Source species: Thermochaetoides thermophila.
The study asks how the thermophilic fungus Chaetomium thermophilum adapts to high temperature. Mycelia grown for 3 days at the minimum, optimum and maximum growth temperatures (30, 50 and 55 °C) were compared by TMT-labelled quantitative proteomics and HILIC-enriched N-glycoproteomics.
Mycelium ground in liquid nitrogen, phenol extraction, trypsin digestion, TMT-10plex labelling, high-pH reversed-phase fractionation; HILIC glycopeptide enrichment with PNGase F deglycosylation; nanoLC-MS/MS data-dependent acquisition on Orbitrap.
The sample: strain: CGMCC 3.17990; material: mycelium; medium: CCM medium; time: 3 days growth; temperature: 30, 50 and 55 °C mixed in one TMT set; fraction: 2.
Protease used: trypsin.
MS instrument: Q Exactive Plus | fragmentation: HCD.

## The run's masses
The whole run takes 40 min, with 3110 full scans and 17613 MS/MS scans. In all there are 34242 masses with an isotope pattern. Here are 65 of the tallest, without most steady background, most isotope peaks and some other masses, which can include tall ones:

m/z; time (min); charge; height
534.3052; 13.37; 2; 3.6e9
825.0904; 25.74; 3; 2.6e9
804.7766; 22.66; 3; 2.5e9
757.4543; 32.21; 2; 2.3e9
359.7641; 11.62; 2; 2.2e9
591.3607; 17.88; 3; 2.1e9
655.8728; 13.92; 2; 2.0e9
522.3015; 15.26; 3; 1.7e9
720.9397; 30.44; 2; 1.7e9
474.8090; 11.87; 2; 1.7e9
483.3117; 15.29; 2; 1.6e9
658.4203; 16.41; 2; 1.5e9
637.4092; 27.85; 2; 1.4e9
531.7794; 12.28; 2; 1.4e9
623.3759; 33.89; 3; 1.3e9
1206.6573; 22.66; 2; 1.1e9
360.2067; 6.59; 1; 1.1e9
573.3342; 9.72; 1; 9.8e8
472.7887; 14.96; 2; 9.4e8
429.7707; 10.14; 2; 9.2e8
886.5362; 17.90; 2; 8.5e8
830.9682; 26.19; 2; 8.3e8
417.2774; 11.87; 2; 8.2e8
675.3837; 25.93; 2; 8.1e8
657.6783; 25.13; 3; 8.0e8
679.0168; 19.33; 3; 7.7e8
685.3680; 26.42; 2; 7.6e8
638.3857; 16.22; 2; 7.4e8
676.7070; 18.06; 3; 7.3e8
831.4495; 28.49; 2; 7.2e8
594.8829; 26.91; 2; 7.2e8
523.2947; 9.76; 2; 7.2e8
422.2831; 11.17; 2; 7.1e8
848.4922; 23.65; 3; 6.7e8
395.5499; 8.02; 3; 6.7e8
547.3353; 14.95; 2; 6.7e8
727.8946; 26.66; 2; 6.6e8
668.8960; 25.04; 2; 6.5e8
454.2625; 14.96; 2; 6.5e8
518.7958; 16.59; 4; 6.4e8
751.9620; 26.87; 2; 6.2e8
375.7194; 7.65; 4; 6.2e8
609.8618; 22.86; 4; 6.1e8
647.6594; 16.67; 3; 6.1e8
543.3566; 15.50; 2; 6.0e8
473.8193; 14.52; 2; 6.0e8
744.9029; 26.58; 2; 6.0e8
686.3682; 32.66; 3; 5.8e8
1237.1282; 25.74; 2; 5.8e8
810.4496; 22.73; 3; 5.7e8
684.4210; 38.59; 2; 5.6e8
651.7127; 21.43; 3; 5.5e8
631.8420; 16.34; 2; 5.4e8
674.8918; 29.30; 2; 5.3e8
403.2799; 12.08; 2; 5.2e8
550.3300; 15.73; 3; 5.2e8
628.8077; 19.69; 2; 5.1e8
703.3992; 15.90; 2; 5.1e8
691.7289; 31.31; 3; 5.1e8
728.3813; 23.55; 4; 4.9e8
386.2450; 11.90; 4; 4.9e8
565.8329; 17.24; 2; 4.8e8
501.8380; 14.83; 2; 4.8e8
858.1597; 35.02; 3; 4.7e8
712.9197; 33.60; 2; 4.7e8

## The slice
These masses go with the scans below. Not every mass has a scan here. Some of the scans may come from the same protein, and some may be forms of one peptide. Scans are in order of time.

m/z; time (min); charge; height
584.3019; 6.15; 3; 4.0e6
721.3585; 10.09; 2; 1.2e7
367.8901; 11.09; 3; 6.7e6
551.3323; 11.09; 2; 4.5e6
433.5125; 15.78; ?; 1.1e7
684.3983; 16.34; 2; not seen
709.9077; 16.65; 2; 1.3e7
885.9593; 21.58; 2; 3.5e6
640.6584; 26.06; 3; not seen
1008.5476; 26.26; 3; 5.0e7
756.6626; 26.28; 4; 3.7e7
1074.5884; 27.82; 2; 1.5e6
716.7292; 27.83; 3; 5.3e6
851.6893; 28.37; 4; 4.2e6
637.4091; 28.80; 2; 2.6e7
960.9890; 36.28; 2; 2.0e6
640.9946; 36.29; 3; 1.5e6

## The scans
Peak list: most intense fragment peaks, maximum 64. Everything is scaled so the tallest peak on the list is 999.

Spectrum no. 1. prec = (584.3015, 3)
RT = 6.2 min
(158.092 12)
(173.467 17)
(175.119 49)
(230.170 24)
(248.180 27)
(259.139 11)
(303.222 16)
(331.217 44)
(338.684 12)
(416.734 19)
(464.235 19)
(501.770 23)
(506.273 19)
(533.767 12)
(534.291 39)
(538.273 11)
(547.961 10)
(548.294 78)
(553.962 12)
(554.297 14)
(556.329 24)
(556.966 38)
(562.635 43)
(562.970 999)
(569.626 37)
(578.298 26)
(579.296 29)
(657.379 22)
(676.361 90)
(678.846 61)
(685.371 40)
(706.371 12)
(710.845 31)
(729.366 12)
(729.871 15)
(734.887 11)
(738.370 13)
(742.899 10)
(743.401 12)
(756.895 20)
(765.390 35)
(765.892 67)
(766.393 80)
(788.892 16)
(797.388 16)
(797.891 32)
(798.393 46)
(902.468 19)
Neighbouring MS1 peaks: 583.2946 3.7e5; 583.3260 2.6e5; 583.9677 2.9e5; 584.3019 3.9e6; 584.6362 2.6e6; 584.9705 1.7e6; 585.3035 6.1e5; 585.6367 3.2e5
Shortlist:
1) [TMT6plex]-TPQEM[Oxidation]SRPTTTTR (confidence 0.99)
Protein: Fatty acid synthase subunit alpha (CTHT_0037740, G0S866, Chaetomium thermophilum)
Peak assignments: 158.092 y1-NH3, 175.119 y1, 230.170 cleaved tag, 259.139 y2-NH3, 303.222 a1, 331.217 b1, 338.684 y6²⁺, 416.734 y7²⁺, 501.770 y9-CH4SO²⁺, 533.767 y9²⁺, 538.273 b7²⁺, 556.329 b3, 562.970 prec-CH4SO³⁺, 578.298 prec-H2O³⁺, 657.379 a4, 676.361 y6, 678.846 b10-H2O²⁺, 685.371 b4, 710.845 y12²⁺, 729.366 b11-H2O²⁺, 729.871 b11-H2O²⁺ 13C, 738.370 b11²⁺, 788.892 b12²⁺, 902.468 y8-NH3

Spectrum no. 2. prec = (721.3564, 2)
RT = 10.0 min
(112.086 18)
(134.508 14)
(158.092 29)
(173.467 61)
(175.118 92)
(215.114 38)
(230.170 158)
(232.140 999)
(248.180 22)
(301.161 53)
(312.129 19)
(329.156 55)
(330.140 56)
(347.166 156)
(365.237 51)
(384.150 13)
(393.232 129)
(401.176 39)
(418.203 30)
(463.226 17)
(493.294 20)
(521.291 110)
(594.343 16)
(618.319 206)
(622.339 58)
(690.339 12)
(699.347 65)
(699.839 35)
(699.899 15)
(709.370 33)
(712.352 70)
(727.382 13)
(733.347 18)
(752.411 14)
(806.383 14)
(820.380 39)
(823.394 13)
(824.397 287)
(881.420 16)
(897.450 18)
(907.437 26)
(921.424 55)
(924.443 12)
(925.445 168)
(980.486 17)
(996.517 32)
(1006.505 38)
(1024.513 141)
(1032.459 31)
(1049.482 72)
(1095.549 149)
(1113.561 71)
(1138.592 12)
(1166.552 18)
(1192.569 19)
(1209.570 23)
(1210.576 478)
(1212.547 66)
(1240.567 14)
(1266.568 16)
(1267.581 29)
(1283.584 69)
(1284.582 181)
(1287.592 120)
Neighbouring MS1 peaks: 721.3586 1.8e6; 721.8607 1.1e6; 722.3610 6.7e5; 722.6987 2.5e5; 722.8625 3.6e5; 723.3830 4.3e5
Shortlist:
1) [TMT6plex]-YQTSDTVAN[Deamidated]GR (confidence 0.99)
Protein: Nuclear protein localization protein 4 (CTHT_0009420, G0S0B4, Chaetomium thermophilum)
Peak assignments: 112.086 imm. R-NH3, 158.092 y1-NH3, 175.118 y1, 215.114 y2-NH3, 230.170 cleaved tag, 232.140 y2, 329.156 y3-H2O, 330.140 y3-NH3, 347.166 y3, 365.237 a1, 393.232 b1, 401.176 y4-NH3, 418.203 y4, 493.294 a2, 521.291 b2, 594.343 a3, 618.319 y6, 622.339 b3, 709.370 b4, 712.352 prec-H2O²⁺, 733.347 y7, 806.383 b5-H2O, 820.380 y8, 824.397 b5, 897.450 a6, 907.437 b6-H2O, 921.424 y9, 925.445 b6, 996.517 a7, 1006.505 b7-H2O, 1024.513 b7, 1032.459 y10-NH3, 1049.482 y10, 1095.549 b8, 1192.569 b9-H2O, 1210.576 b9

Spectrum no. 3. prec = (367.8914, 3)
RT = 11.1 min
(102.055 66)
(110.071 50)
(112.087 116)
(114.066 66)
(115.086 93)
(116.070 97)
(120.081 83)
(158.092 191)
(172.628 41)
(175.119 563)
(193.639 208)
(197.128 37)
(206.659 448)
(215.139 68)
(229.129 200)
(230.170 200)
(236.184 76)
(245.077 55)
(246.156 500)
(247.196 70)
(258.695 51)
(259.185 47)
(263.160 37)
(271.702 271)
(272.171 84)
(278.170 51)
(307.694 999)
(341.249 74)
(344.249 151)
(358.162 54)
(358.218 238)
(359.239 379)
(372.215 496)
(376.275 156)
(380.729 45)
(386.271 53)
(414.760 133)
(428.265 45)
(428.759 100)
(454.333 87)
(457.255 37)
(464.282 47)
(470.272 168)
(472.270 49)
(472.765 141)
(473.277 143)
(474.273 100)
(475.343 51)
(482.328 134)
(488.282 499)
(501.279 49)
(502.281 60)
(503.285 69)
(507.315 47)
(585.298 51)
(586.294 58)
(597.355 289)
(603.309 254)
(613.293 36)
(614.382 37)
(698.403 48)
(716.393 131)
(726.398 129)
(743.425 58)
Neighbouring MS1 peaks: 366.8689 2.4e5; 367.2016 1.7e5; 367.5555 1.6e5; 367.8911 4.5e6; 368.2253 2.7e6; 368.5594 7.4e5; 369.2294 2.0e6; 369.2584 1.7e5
Shortlist:
1) [TMT6plex]-RIDEIAR (confidence 0.99)
Protein: Nuclear protein localization protein 4 (CTHT_0009420, G0S0B4, Chaetomium thermophilum)
Peak assignments: 102.055 imm. E, 112.087 imm. R-NH3, 158.092 y1-NH3, 175.119 y1, 193.639 b1²⁺, 229.129 y2-NH3, 230.170 cleaved tag, 245.077 int(DE), 246.156 y2, 307.694 b3²⁺, 358.162 int(IDE), 359.239 y3, 372.215 b4²⁺, 386.271 b1, 428.759 b5²⁺, 470.272 y4-H2O, 482.328 b2-NH3, 488.282 y4, 585.298 y5-H2O, 597.355 b3-NH3, 603.309 y5, 614.382 b3, 716.393 y6, 726.398 b4-NH3, 743.425 b4

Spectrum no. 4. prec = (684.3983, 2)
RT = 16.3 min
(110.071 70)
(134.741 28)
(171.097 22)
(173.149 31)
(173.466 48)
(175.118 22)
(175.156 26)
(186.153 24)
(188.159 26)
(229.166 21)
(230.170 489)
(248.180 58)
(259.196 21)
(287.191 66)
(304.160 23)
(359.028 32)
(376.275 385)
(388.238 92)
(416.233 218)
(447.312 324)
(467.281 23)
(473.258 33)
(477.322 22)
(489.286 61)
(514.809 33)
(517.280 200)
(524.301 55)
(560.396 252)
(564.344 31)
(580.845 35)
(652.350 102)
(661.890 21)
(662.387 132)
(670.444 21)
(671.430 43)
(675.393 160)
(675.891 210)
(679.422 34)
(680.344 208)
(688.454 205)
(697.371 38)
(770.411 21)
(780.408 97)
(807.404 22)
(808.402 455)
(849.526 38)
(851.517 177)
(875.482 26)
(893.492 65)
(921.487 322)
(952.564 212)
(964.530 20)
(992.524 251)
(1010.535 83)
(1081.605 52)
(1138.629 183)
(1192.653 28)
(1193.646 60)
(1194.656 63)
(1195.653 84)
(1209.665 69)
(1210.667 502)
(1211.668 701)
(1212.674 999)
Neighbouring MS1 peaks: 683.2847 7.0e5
Shortlist:
1) [TMT6plex]-GETYQLAK[TMT6plex] (confidence 0.99)
Protein: Fatty acid synthase subunit alpha (CTHT_0037740, G0S866, Chaetomium thermophilum)
Peak assignments: 230.170 cleaved tag, 259.196 a1, 287.191 b1, 376.275 y1, 388.238 a2, 416.233 b2, 447.312 y2, 489.286 a3, 517.280 b3, 560.396 y3, 652.350 a4, 670.444 y4-H2O, 671.430 y4-NH3, 675.393 prec-H2O²⁺, 675.891 prec-NH3²⁺, 680.344 b4, 688.454 y4, 780.408 a5, 808.402 b5, 851.517 y5, 893.492 a6, 921.487 b6, 952.564 y6, 964.530 a7, 992.524 b7, 1081.605 y7

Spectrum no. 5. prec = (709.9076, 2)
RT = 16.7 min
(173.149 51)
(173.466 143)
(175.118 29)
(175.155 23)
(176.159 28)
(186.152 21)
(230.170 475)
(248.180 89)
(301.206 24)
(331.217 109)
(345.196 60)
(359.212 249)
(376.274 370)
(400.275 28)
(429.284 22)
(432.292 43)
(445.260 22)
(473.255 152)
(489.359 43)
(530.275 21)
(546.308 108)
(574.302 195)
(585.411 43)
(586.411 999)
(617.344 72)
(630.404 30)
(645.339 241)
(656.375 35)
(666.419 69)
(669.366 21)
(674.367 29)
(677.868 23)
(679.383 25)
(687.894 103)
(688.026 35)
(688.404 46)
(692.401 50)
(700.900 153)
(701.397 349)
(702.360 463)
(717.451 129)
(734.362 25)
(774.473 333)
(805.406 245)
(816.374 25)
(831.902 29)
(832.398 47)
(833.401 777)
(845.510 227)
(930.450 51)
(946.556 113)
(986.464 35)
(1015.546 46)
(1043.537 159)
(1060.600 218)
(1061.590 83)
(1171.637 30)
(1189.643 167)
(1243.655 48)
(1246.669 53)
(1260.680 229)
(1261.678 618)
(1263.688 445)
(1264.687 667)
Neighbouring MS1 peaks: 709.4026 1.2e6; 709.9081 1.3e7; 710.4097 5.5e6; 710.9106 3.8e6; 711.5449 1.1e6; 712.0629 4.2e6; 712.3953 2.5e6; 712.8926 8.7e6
Shortlist:
1) [TMT6plex]-ENTAGMPLK[TMT6plex] (confidence 0.99)
Protein: RRM domain-containing protein (CTHT_0033900, G0S622, Chaetomium thermophilum)
Peak assignments: 230.170 cleaved tag, 331.217 a1, 359.212 b1, 376.274 y1, 445.260 a2, 473.255 b2, 489.359 y2, 546.308 a3, 574.302 b3, 586.411 y3, 617.344 a4, 645.339 b4, 674.367 a5, 700.900 prec-H2O²⁺, 701.397 prec-NH3²⁺, 702.360 b5, 717.451 y4, 774.473 y5, 805.406 a6, 816.374 b6-NH3, 833.401 b6, 845.510 y6, 930.450 b7, 946.556 y7, 1015.546 a8, 1043.537 b8, 1060.600 y8

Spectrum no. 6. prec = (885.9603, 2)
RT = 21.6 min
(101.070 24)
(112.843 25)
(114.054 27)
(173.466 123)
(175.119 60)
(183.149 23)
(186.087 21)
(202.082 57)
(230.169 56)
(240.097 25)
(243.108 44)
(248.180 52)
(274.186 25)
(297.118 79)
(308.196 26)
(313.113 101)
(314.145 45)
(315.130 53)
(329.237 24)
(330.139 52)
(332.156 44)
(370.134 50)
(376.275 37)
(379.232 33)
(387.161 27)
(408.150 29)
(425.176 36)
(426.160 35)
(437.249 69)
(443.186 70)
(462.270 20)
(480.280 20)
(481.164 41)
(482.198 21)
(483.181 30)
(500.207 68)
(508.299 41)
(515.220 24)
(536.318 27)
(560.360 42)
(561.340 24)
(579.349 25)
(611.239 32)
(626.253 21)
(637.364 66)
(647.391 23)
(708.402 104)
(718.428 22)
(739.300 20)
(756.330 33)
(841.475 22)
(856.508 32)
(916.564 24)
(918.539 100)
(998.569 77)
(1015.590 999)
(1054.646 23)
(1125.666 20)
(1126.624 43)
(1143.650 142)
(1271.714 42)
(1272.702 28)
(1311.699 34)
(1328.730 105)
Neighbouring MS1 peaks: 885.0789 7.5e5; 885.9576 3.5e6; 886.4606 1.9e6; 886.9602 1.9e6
Shortlist:
1) [Acetyl]-ASNQGQQPPIATVYVR (confidence 0.99)
Protein: RRM domain-containing protein (CTHT_0033900, G0S622, Chaetomium thermophilum)
Peak assignments: 101.070 imm. Q, 114.054 b1, 175.119 y1, 186.087 int(QG), 202.082 int(SN), 243.108 int(NQ), 274.186 y2, 297.118 b3-H2O, 308.196 int(PPI), 314.145 int(QGQ), 315.130 b3, 330.139 int(SNQ), 379.232 int(PPIA), 387.161 int(SNQG), 425.176 b4-H2O, 426.160 b4-NH3, 437.249 y3, 443.186 b4, 480.280 int(PPIAT), 482.198 b5-H2O, 483.181 b5-NH3, 500.207 b5, 508.299 y9²⁺, 536.318 y4, 579.349 int(PPIATV), 611.239 b6-NH3, 637.364 y5, 708.402 y6, 739.300 b7-NH3, 756.330 b7, 918.539 y8, 998.569 y9-NH3, 1015.590 y9, 1126.624 y10-NH3, 1143.650 y10, 1271.714 y11, 1311.699 y12-NH3, 1328.730 y12
Probable second peptide in the scan: [TMT6plex]-VAGAATGVVVASPSK[TMT6plex]/2 at m/z 886.54, with 376.275 y1, 560.360 y3, 647.391 y4, 718.428 y5, 856.508 b8, 916.564 y7, 1054.646 b10

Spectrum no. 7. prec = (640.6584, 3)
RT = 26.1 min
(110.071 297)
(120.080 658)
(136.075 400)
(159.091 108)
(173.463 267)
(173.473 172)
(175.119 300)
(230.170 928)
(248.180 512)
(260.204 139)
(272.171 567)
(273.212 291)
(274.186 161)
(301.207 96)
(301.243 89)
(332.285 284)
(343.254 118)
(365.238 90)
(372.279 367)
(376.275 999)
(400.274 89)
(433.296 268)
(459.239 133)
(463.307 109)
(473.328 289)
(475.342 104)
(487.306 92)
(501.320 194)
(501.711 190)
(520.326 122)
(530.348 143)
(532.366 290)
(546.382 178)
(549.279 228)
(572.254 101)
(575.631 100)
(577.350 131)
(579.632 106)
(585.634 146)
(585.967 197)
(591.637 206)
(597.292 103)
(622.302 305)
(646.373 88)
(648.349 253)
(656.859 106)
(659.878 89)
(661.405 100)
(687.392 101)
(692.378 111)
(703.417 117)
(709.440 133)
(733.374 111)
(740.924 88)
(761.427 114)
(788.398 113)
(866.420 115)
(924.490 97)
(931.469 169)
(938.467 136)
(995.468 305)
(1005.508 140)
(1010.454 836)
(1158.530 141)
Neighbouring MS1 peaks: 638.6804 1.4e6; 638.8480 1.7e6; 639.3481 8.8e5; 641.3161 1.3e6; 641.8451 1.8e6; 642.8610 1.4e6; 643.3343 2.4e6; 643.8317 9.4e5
Shortlist:
1) [TMT6plex]-VM[Oxidation]EQFDYIVYPNR as its M+1 isotope (confidence 0.65)
Protein: Fatty acid synthase subunit alpha (CTHT_0037740, G0S866, Chaetomium thermophilum), if the peptide is right
Peak assignments: 120.080 imm. F, 136.075 imm. Y, 175.119 y1, 230.170 cleaved tag, 301.243 a1, 549.279 y4, 648.349 y5, 733.374 b4, 761.427 y6, 924.490 y7, 931.469 b6-CH4SO, 995.468 b6, 1158.530 b7

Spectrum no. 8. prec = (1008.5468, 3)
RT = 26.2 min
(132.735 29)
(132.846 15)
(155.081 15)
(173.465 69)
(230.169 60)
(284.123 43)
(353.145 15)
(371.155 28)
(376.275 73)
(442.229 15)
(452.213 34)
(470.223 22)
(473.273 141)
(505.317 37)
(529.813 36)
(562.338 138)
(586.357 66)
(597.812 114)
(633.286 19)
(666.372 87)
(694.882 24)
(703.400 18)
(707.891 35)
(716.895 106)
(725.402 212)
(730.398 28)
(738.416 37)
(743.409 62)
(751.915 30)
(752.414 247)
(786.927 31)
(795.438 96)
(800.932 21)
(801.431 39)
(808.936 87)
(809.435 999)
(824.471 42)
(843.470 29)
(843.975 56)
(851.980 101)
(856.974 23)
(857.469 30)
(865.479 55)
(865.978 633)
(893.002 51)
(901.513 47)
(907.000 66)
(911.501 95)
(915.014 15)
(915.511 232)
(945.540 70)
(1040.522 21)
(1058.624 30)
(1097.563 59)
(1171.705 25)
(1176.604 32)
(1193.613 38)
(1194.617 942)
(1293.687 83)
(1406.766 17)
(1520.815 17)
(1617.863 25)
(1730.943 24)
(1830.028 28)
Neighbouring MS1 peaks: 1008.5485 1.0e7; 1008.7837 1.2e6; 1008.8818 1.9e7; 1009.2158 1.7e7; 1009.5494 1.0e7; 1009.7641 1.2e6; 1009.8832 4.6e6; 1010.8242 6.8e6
Shortlist:
1) [TMT6plex]-GGK[TMT6plex]EDLLC[Carbamidomethyl]TANLVPGESVYGEK[TMT6plex] (confidence 0.99)
Protein: rRNA 2'-O-methyltransferase fibrillarin (CTHT_0067980, G0SGY2, Chaetomium thermophilum)
Peak assignments: 155.081 int(PG), 230.169 cleaved tag, 284.123 int(PGE), 371.155 int(PGES), 376.275 y1, 470.223 int(PGESV), 473.273 b5²⁺, 505.317 y2, 529.813 b6²⁺, 562.338 y3, 586.357 b7²⁺, 597.812 y9²⁺, 633.286 int(PGESVY), 666.372 b8²⁺, 694.882 y11-H2O²⁺, 707.891 b9-H2O²⁺, 716.895 b9²⁺, 725.402 y4, 743.409 b10-H2O²⁺, 752.414 b10²⁺, 809.435 b11²⁺, 824.471 y5, 856.974 b12-H2O²⁺, 857.469 b12-NH3²⁺, 865.978 b12²⁺, 907.000 b13-NH3²⁺, 911.501 y6, 915.511 b13²⁺, 945.540 b5, 1058.624 b6, 1097.563 y8, 1171.705 b7, 1176.604 y9-H2O, 1194.617 y9, 1293.687 y10, 1406.766 y11, 1520.815 y12, 1617.863 b11, 1730.943 b12, 1830.028 b13

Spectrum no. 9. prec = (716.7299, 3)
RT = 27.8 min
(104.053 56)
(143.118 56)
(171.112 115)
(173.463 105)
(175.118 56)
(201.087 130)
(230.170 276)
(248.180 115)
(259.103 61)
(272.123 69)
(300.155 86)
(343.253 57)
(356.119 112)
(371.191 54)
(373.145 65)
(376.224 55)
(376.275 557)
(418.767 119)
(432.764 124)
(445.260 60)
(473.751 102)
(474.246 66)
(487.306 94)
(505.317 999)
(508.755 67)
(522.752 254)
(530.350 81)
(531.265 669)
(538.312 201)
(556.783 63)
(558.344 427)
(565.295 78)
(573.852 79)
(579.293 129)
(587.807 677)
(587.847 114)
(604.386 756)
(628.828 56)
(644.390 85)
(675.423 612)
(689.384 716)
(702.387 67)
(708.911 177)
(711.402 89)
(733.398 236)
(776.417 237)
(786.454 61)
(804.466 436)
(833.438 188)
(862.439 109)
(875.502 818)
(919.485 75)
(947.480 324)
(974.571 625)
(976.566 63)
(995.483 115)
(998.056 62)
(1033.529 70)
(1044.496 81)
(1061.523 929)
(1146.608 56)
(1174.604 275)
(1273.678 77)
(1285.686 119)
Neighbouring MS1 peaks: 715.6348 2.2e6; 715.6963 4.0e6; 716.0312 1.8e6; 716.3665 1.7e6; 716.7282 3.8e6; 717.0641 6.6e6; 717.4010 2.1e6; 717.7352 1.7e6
Shortlist:
1) [TMT6plex]-GTGLMSGNNIVAEAVEK[TMT6plex] (confidence 0.99)
Protein: Fatty acid synthase subunit alpha (CTHT_0037740, G0S866, Chaetomium thermophilum)
Peak assignments: 104.053 imm. M, 143.118 int(GL-CO), 171.112 int(GL), 201.087 int(AE), 230.170 cleaved tag, 259.103 int(SGN), 272.123 int(AEA), 300.155 int(VAE), 371.191 int(VAEA), 373.145 int(SGNN), 376.275 y1, 445.260 b3, 487.306 y2-H2O, 505.317 y2, 530.350 a4, 558.344 b4, 604.386 y3, 675.423 y4, 689.384 b5, 776.417 b6, 786.454 y5-H2O, 804.466 y5, 833.438 b7, 875.502 y6, 919.485 a8, 947.480 b8, 974.571 y7, 1033.529 a9, 1044.496 b9-NH3, 1061.523 b9, 1146.608 a10, 1174.604 b10, 1273.678 b11

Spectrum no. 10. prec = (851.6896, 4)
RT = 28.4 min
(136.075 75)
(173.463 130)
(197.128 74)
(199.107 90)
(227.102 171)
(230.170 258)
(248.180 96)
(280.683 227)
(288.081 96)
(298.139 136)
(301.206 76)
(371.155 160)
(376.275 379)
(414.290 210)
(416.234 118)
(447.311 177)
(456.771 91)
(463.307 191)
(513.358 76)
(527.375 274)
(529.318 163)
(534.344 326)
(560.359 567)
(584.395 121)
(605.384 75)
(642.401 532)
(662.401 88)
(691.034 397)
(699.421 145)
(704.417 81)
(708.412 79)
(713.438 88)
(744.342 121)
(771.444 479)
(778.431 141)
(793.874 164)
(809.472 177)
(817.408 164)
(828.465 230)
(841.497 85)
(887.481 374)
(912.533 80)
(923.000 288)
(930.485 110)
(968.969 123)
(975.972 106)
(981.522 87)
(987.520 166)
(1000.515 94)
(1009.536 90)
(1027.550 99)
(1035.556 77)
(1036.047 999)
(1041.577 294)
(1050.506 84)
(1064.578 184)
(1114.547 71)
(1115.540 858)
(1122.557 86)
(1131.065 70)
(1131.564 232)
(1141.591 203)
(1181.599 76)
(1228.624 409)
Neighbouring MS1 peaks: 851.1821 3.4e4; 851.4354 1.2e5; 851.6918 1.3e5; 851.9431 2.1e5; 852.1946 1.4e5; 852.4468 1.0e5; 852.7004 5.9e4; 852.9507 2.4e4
Shortlist:
1) [TMT6plex]-ADIIEPSADPTLMLVREEEEDDGSPSK[TMT6plex] as its M+2 isotope (confidence 0.90)
Protein: Nuclear protein localization protein 4 (CTHT_0009420, G0S0B4, Chaetomium thermophilum)
Peak assignments: 230.170 cleaved tag, 280.683 y3²⁺, 288.081 int(DDG), 301.206 b1, 371.155 int(PSAD), 376.275 y1, 416.234 b2, 463.307 y2, 529.318 b3, 560.359 y3, 642.401 b4, 704.417 y5, 771.444 b5, 1122.557 y18-NH3²⁺, 1131.065 y18²⁺, 1131.564 y18²⁺ 13C, 1141.591 b9

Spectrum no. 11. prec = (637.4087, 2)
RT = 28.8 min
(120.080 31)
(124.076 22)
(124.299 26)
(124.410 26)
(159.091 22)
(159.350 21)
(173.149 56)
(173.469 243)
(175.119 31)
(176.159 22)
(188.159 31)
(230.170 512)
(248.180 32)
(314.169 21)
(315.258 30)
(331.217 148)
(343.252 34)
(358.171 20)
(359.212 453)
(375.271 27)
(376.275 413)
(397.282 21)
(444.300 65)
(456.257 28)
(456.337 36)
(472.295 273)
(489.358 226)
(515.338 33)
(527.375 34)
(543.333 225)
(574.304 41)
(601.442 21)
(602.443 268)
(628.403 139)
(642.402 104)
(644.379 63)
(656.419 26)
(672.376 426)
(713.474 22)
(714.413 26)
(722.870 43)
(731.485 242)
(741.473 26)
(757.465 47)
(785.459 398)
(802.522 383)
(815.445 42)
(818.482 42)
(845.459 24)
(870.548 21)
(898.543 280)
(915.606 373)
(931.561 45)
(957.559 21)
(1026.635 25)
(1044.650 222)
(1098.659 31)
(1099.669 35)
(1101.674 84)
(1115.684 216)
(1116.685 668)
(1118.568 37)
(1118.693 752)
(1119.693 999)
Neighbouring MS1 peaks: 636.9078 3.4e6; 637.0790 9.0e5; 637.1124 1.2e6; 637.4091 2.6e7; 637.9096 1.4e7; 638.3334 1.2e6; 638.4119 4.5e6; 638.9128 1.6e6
Shortlist:
1) [TMT6plex]-ELAELLK[TMT6plex] (confidence 0.80)
2) [TMT6plex]-ELAEILK[TMT6plex] (confidence 0.20)
Protein: Uncharacterized protein (CTHT_0068610, G0SH41, Chaetomium thermophilum)
Peak assignments for the first candidate: 230.170 cleaved tag, 314.169 int(LAE), 331.217 a1, 359.212 b1, 376.275 y1, 444.300 a2, 472.295 b2, 489.358 y2, 515.338 a3, 543.333 b3, 602.443 y3, 628.403 prec-H2O²⁺, 644.379 a4, 672.376 b4, 713.474 y4-H2O, 731.485 y4, 757.465 a5, 785.459 b5, 802.522 y5, 870.548 a6, 898.543 b6, 915.606 y6

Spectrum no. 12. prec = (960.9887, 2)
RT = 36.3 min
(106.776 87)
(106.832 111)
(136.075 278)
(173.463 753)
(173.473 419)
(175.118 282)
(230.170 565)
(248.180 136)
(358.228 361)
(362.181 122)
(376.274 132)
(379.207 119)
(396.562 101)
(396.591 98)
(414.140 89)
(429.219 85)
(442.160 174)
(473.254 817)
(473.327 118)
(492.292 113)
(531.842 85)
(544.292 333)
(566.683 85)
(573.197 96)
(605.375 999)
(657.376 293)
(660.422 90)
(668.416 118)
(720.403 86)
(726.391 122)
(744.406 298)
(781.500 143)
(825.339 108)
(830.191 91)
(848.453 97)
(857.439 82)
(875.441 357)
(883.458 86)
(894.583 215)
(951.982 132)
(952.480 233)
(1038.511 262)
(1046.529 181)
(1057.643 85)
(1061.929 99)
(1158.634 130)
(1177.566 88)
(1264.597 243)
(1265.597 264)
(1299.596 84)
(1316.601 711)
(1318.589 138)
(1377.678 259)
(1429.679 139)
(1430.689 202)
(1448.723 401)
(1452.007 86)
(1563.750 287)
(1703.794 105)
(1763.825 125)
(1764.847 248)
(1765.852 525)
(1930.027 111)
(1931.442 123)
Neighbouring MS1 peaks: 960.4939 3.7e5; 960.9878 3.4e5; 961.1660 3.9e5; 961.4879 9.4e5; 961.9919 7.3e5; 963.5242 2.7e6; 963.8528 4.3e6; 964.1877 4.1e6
Shortlist:
1) [TMT6plex]-QDALSMYYDIIFGR (confidence 0.99)
Protein: Fatty acid synthase subunit alpha (CTHT_0037740, G0S866, Chaetomium thermophilum)
Peak assignments: 136.075 imm. Y, 175.118 y1, 230.170 cleaved tag, 358.228 b1, 362.181 y3-NH3, 379.207 y3, 442.160 int(YYD), 473.254 b2, 492.292 y4, 544.292 b3, 573.197 int(MYYD), 605.375 y5, 657.376 b4, 720.403 y6, 726.391 b5-H2O, 744.406 b5, 857.439 b6-H2O, 875.441 b6, 883.458 y7, 951.982 prec-H2O²⁺, 952.480 prec-NH3²⁺, 1038.511 b7, 1046.529 y8, 1177.566 y9, 1264.597 y10, 1265.597 y10 13C, 1316.601 b9, 1377.678 y11, 1429.679 b10, 1430.689 b10 13C, 1448.723 y12, 1563.750 y13

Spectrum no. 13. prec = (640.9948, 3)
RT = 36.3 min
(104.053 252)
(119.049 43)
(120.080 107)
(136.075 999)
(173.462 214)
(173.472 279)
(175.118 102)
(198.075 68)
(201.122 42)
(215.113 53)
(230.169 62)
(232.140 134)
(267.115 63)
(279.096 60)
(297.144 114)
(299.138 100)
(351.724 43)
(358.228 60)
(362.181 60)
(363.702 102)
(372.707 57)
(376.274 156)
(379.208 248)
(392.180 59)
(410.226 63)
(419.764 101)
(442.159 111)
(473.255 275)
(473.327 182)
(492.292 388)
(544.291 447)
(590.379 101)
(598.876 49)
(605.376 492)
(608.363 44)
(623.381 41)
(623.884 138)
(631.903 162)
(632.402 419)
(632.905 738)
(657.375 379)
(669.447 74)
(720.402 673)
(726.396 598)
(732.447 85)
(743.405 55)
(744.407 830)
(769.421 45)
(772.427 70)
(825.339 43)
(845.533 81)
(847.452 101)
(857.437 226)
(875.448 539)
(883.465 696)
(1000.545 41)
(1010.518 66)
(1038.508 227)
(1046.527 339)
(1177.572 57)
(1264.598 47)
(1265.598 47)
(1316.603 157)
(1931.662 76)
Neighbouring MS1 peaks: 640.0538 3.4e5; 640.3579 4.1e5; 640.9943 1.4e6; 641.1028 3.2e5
The same neutral mass as scan 12, at another charge and at about the same time. The peaks in common include that scan's y3, y4, y5, y6, y7, y8, y9 and y10.
Shortlist:
1) [TMT6plex]-QDALSMYYDIIFGR (confidence 0.99)
Protein: Fatty acid synthase subunit alpha (CTHT_0037740, G0S866, Chaetomium thermophilum)
Peak assignments: 104.053 imm. M, 120.080 imm. F, 136.075 imm. Y, 175.118 y1, 201.122 int(LS), 215.113 y2-NH3, 230.169 cleaved tag, 232.140 y2, 279.096 int(YD), 358.228 b1, 362.181 y3-NH3, 379.208 y3, 392.180 int(YDI), 442.159 int(YYD), 473.255 b2, 492.292 y4, 544.291 b3, 605.376 y5, 657.375 b4, 720.402 y6, 726.396 b5-H2O, 744.407 b5, 847.452 a6, 857.437 b6-H2O, 875.448 b6, 883.465 y7, 1010.518 a7, 1038.508 b7, 1046.527 y8, 1177.572 y9, 1264.598 y10, 1265.598 y10 13C, 1316.603 b9

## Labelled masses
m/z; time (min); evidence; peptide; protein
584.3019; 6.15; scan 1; [TMT6plex]-TPQEM[Oxidation]SRPTTTTR; Fatty acid synthase subunit alpha (G0S866)
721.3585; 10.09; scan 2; [TMT6plex]-YQTSDTVAN[Deamidated]GR; Nuclear protein localization protein 4 (G0S0B4)
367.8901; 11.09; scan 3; [TMT6plex]-RIDEIAR; Nuclear protein localization protein 4 (G0S0B4)
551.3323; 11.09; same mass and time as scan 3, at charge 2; [TMT6plex]-RIDEIAR; Nuclear protein localization protein 4 (G0S0B4)
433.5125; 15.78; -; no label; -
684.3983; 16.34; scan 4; [TMT6plex]-GETYQLAK[TMT6plex]; Fatty acid synthase subunit alpha (G0S866)
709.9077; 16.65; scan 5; [TMT6plex]-ENTAGMPLK[TMT6plex]; RRM domain-containing protein (G0S622)
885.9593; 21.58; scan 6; [Acetyl]-ASNQGQQPPIATVYVR; RRM domain-containing protein (G0S622)
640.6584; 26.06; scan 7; [TMT6plex]-VM[Oxidation]EQFDYIVYPNR as its M+1 isotope (uncertain); Fatty acid synthase subunit alpha (G0S866), if the peptide is right
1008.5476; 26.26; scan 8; [TMT6plex]-GGK[TMT6plex]EDLLC[Carbamidomethyl]TANLVPGESVYGEK[TMT6plex]; rRNA 2'-O-methyltransferase fibrillarin (G0SGY2)
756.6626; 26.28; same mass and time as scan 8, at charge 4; [TMT6plex]-GGK[TMT6plex]EDLLC[Carbamidomethyl]TANLVPGESVYGEK[TMT6plex]; rRNA 2'-O-methyltransferase fibrillarin (G0SGY2)
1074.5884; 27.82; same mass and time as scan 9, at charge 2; [TMT6plex]-GTGLMSGNNIVAEAVEK[TMT6plex]; Fatty acid synthase subunit alpha (G0S866)
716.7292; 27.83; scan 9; [TMT6plex]-GTGLMSGNNIVAEAVEK[TMT6plex]; Fatty acid synthase subunit alpha (G0S866)
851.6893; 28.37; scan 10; [TMT6plex]-ADIIEPSADPTLMLVREEEEDDGSPSK[TMT6plex] as its M+2 isotope; Nuclear protein localization protein 4 (G0S0B4)
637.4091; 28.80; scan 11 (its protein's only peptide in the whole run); [TMT6plex]-ELAELLK[TMT6plex] (I or L uncertain); Uncharacterized protein (G0SH41) (rests on one peptide)
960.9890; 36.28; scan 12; [TMT6plex]-QDALSMYYDIIFGR; Fatty acid synthase subunit alpha (G0S866)
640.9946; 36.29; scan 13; [TMT6plex]-QDALSMYYDIIFGR; Fatty acid synthase subunit alpha (G0S866)

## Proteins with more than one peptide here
- Scans 1, 4, 9, 12 and 13: 4 peptides of Fatty acid synthase subunit alpha (CTHT_0037740, G0S866, Chaetomium thermophilum). These scans cover residues 408-421, 460-467, 844-860 and 1331-1343 of its 1865 residues. Scan 7 may belong here too.
- Scans 2, 3 and 10: 3 peptides of Nuclear protein localization protein 4 (CTHT_0009420, G0S0B4, Chaetomium thermophilum). These scans cover residues 55-61, 77-87 and 431-457 of its 659 residues.
- Scans 5 and 6: 2 peptides of RRM domain-containing protein (CTHT_0033900, G0S622, Chaetomium thermophilum). These scans cover residues 2-17 and 229-237 of its 250 residues.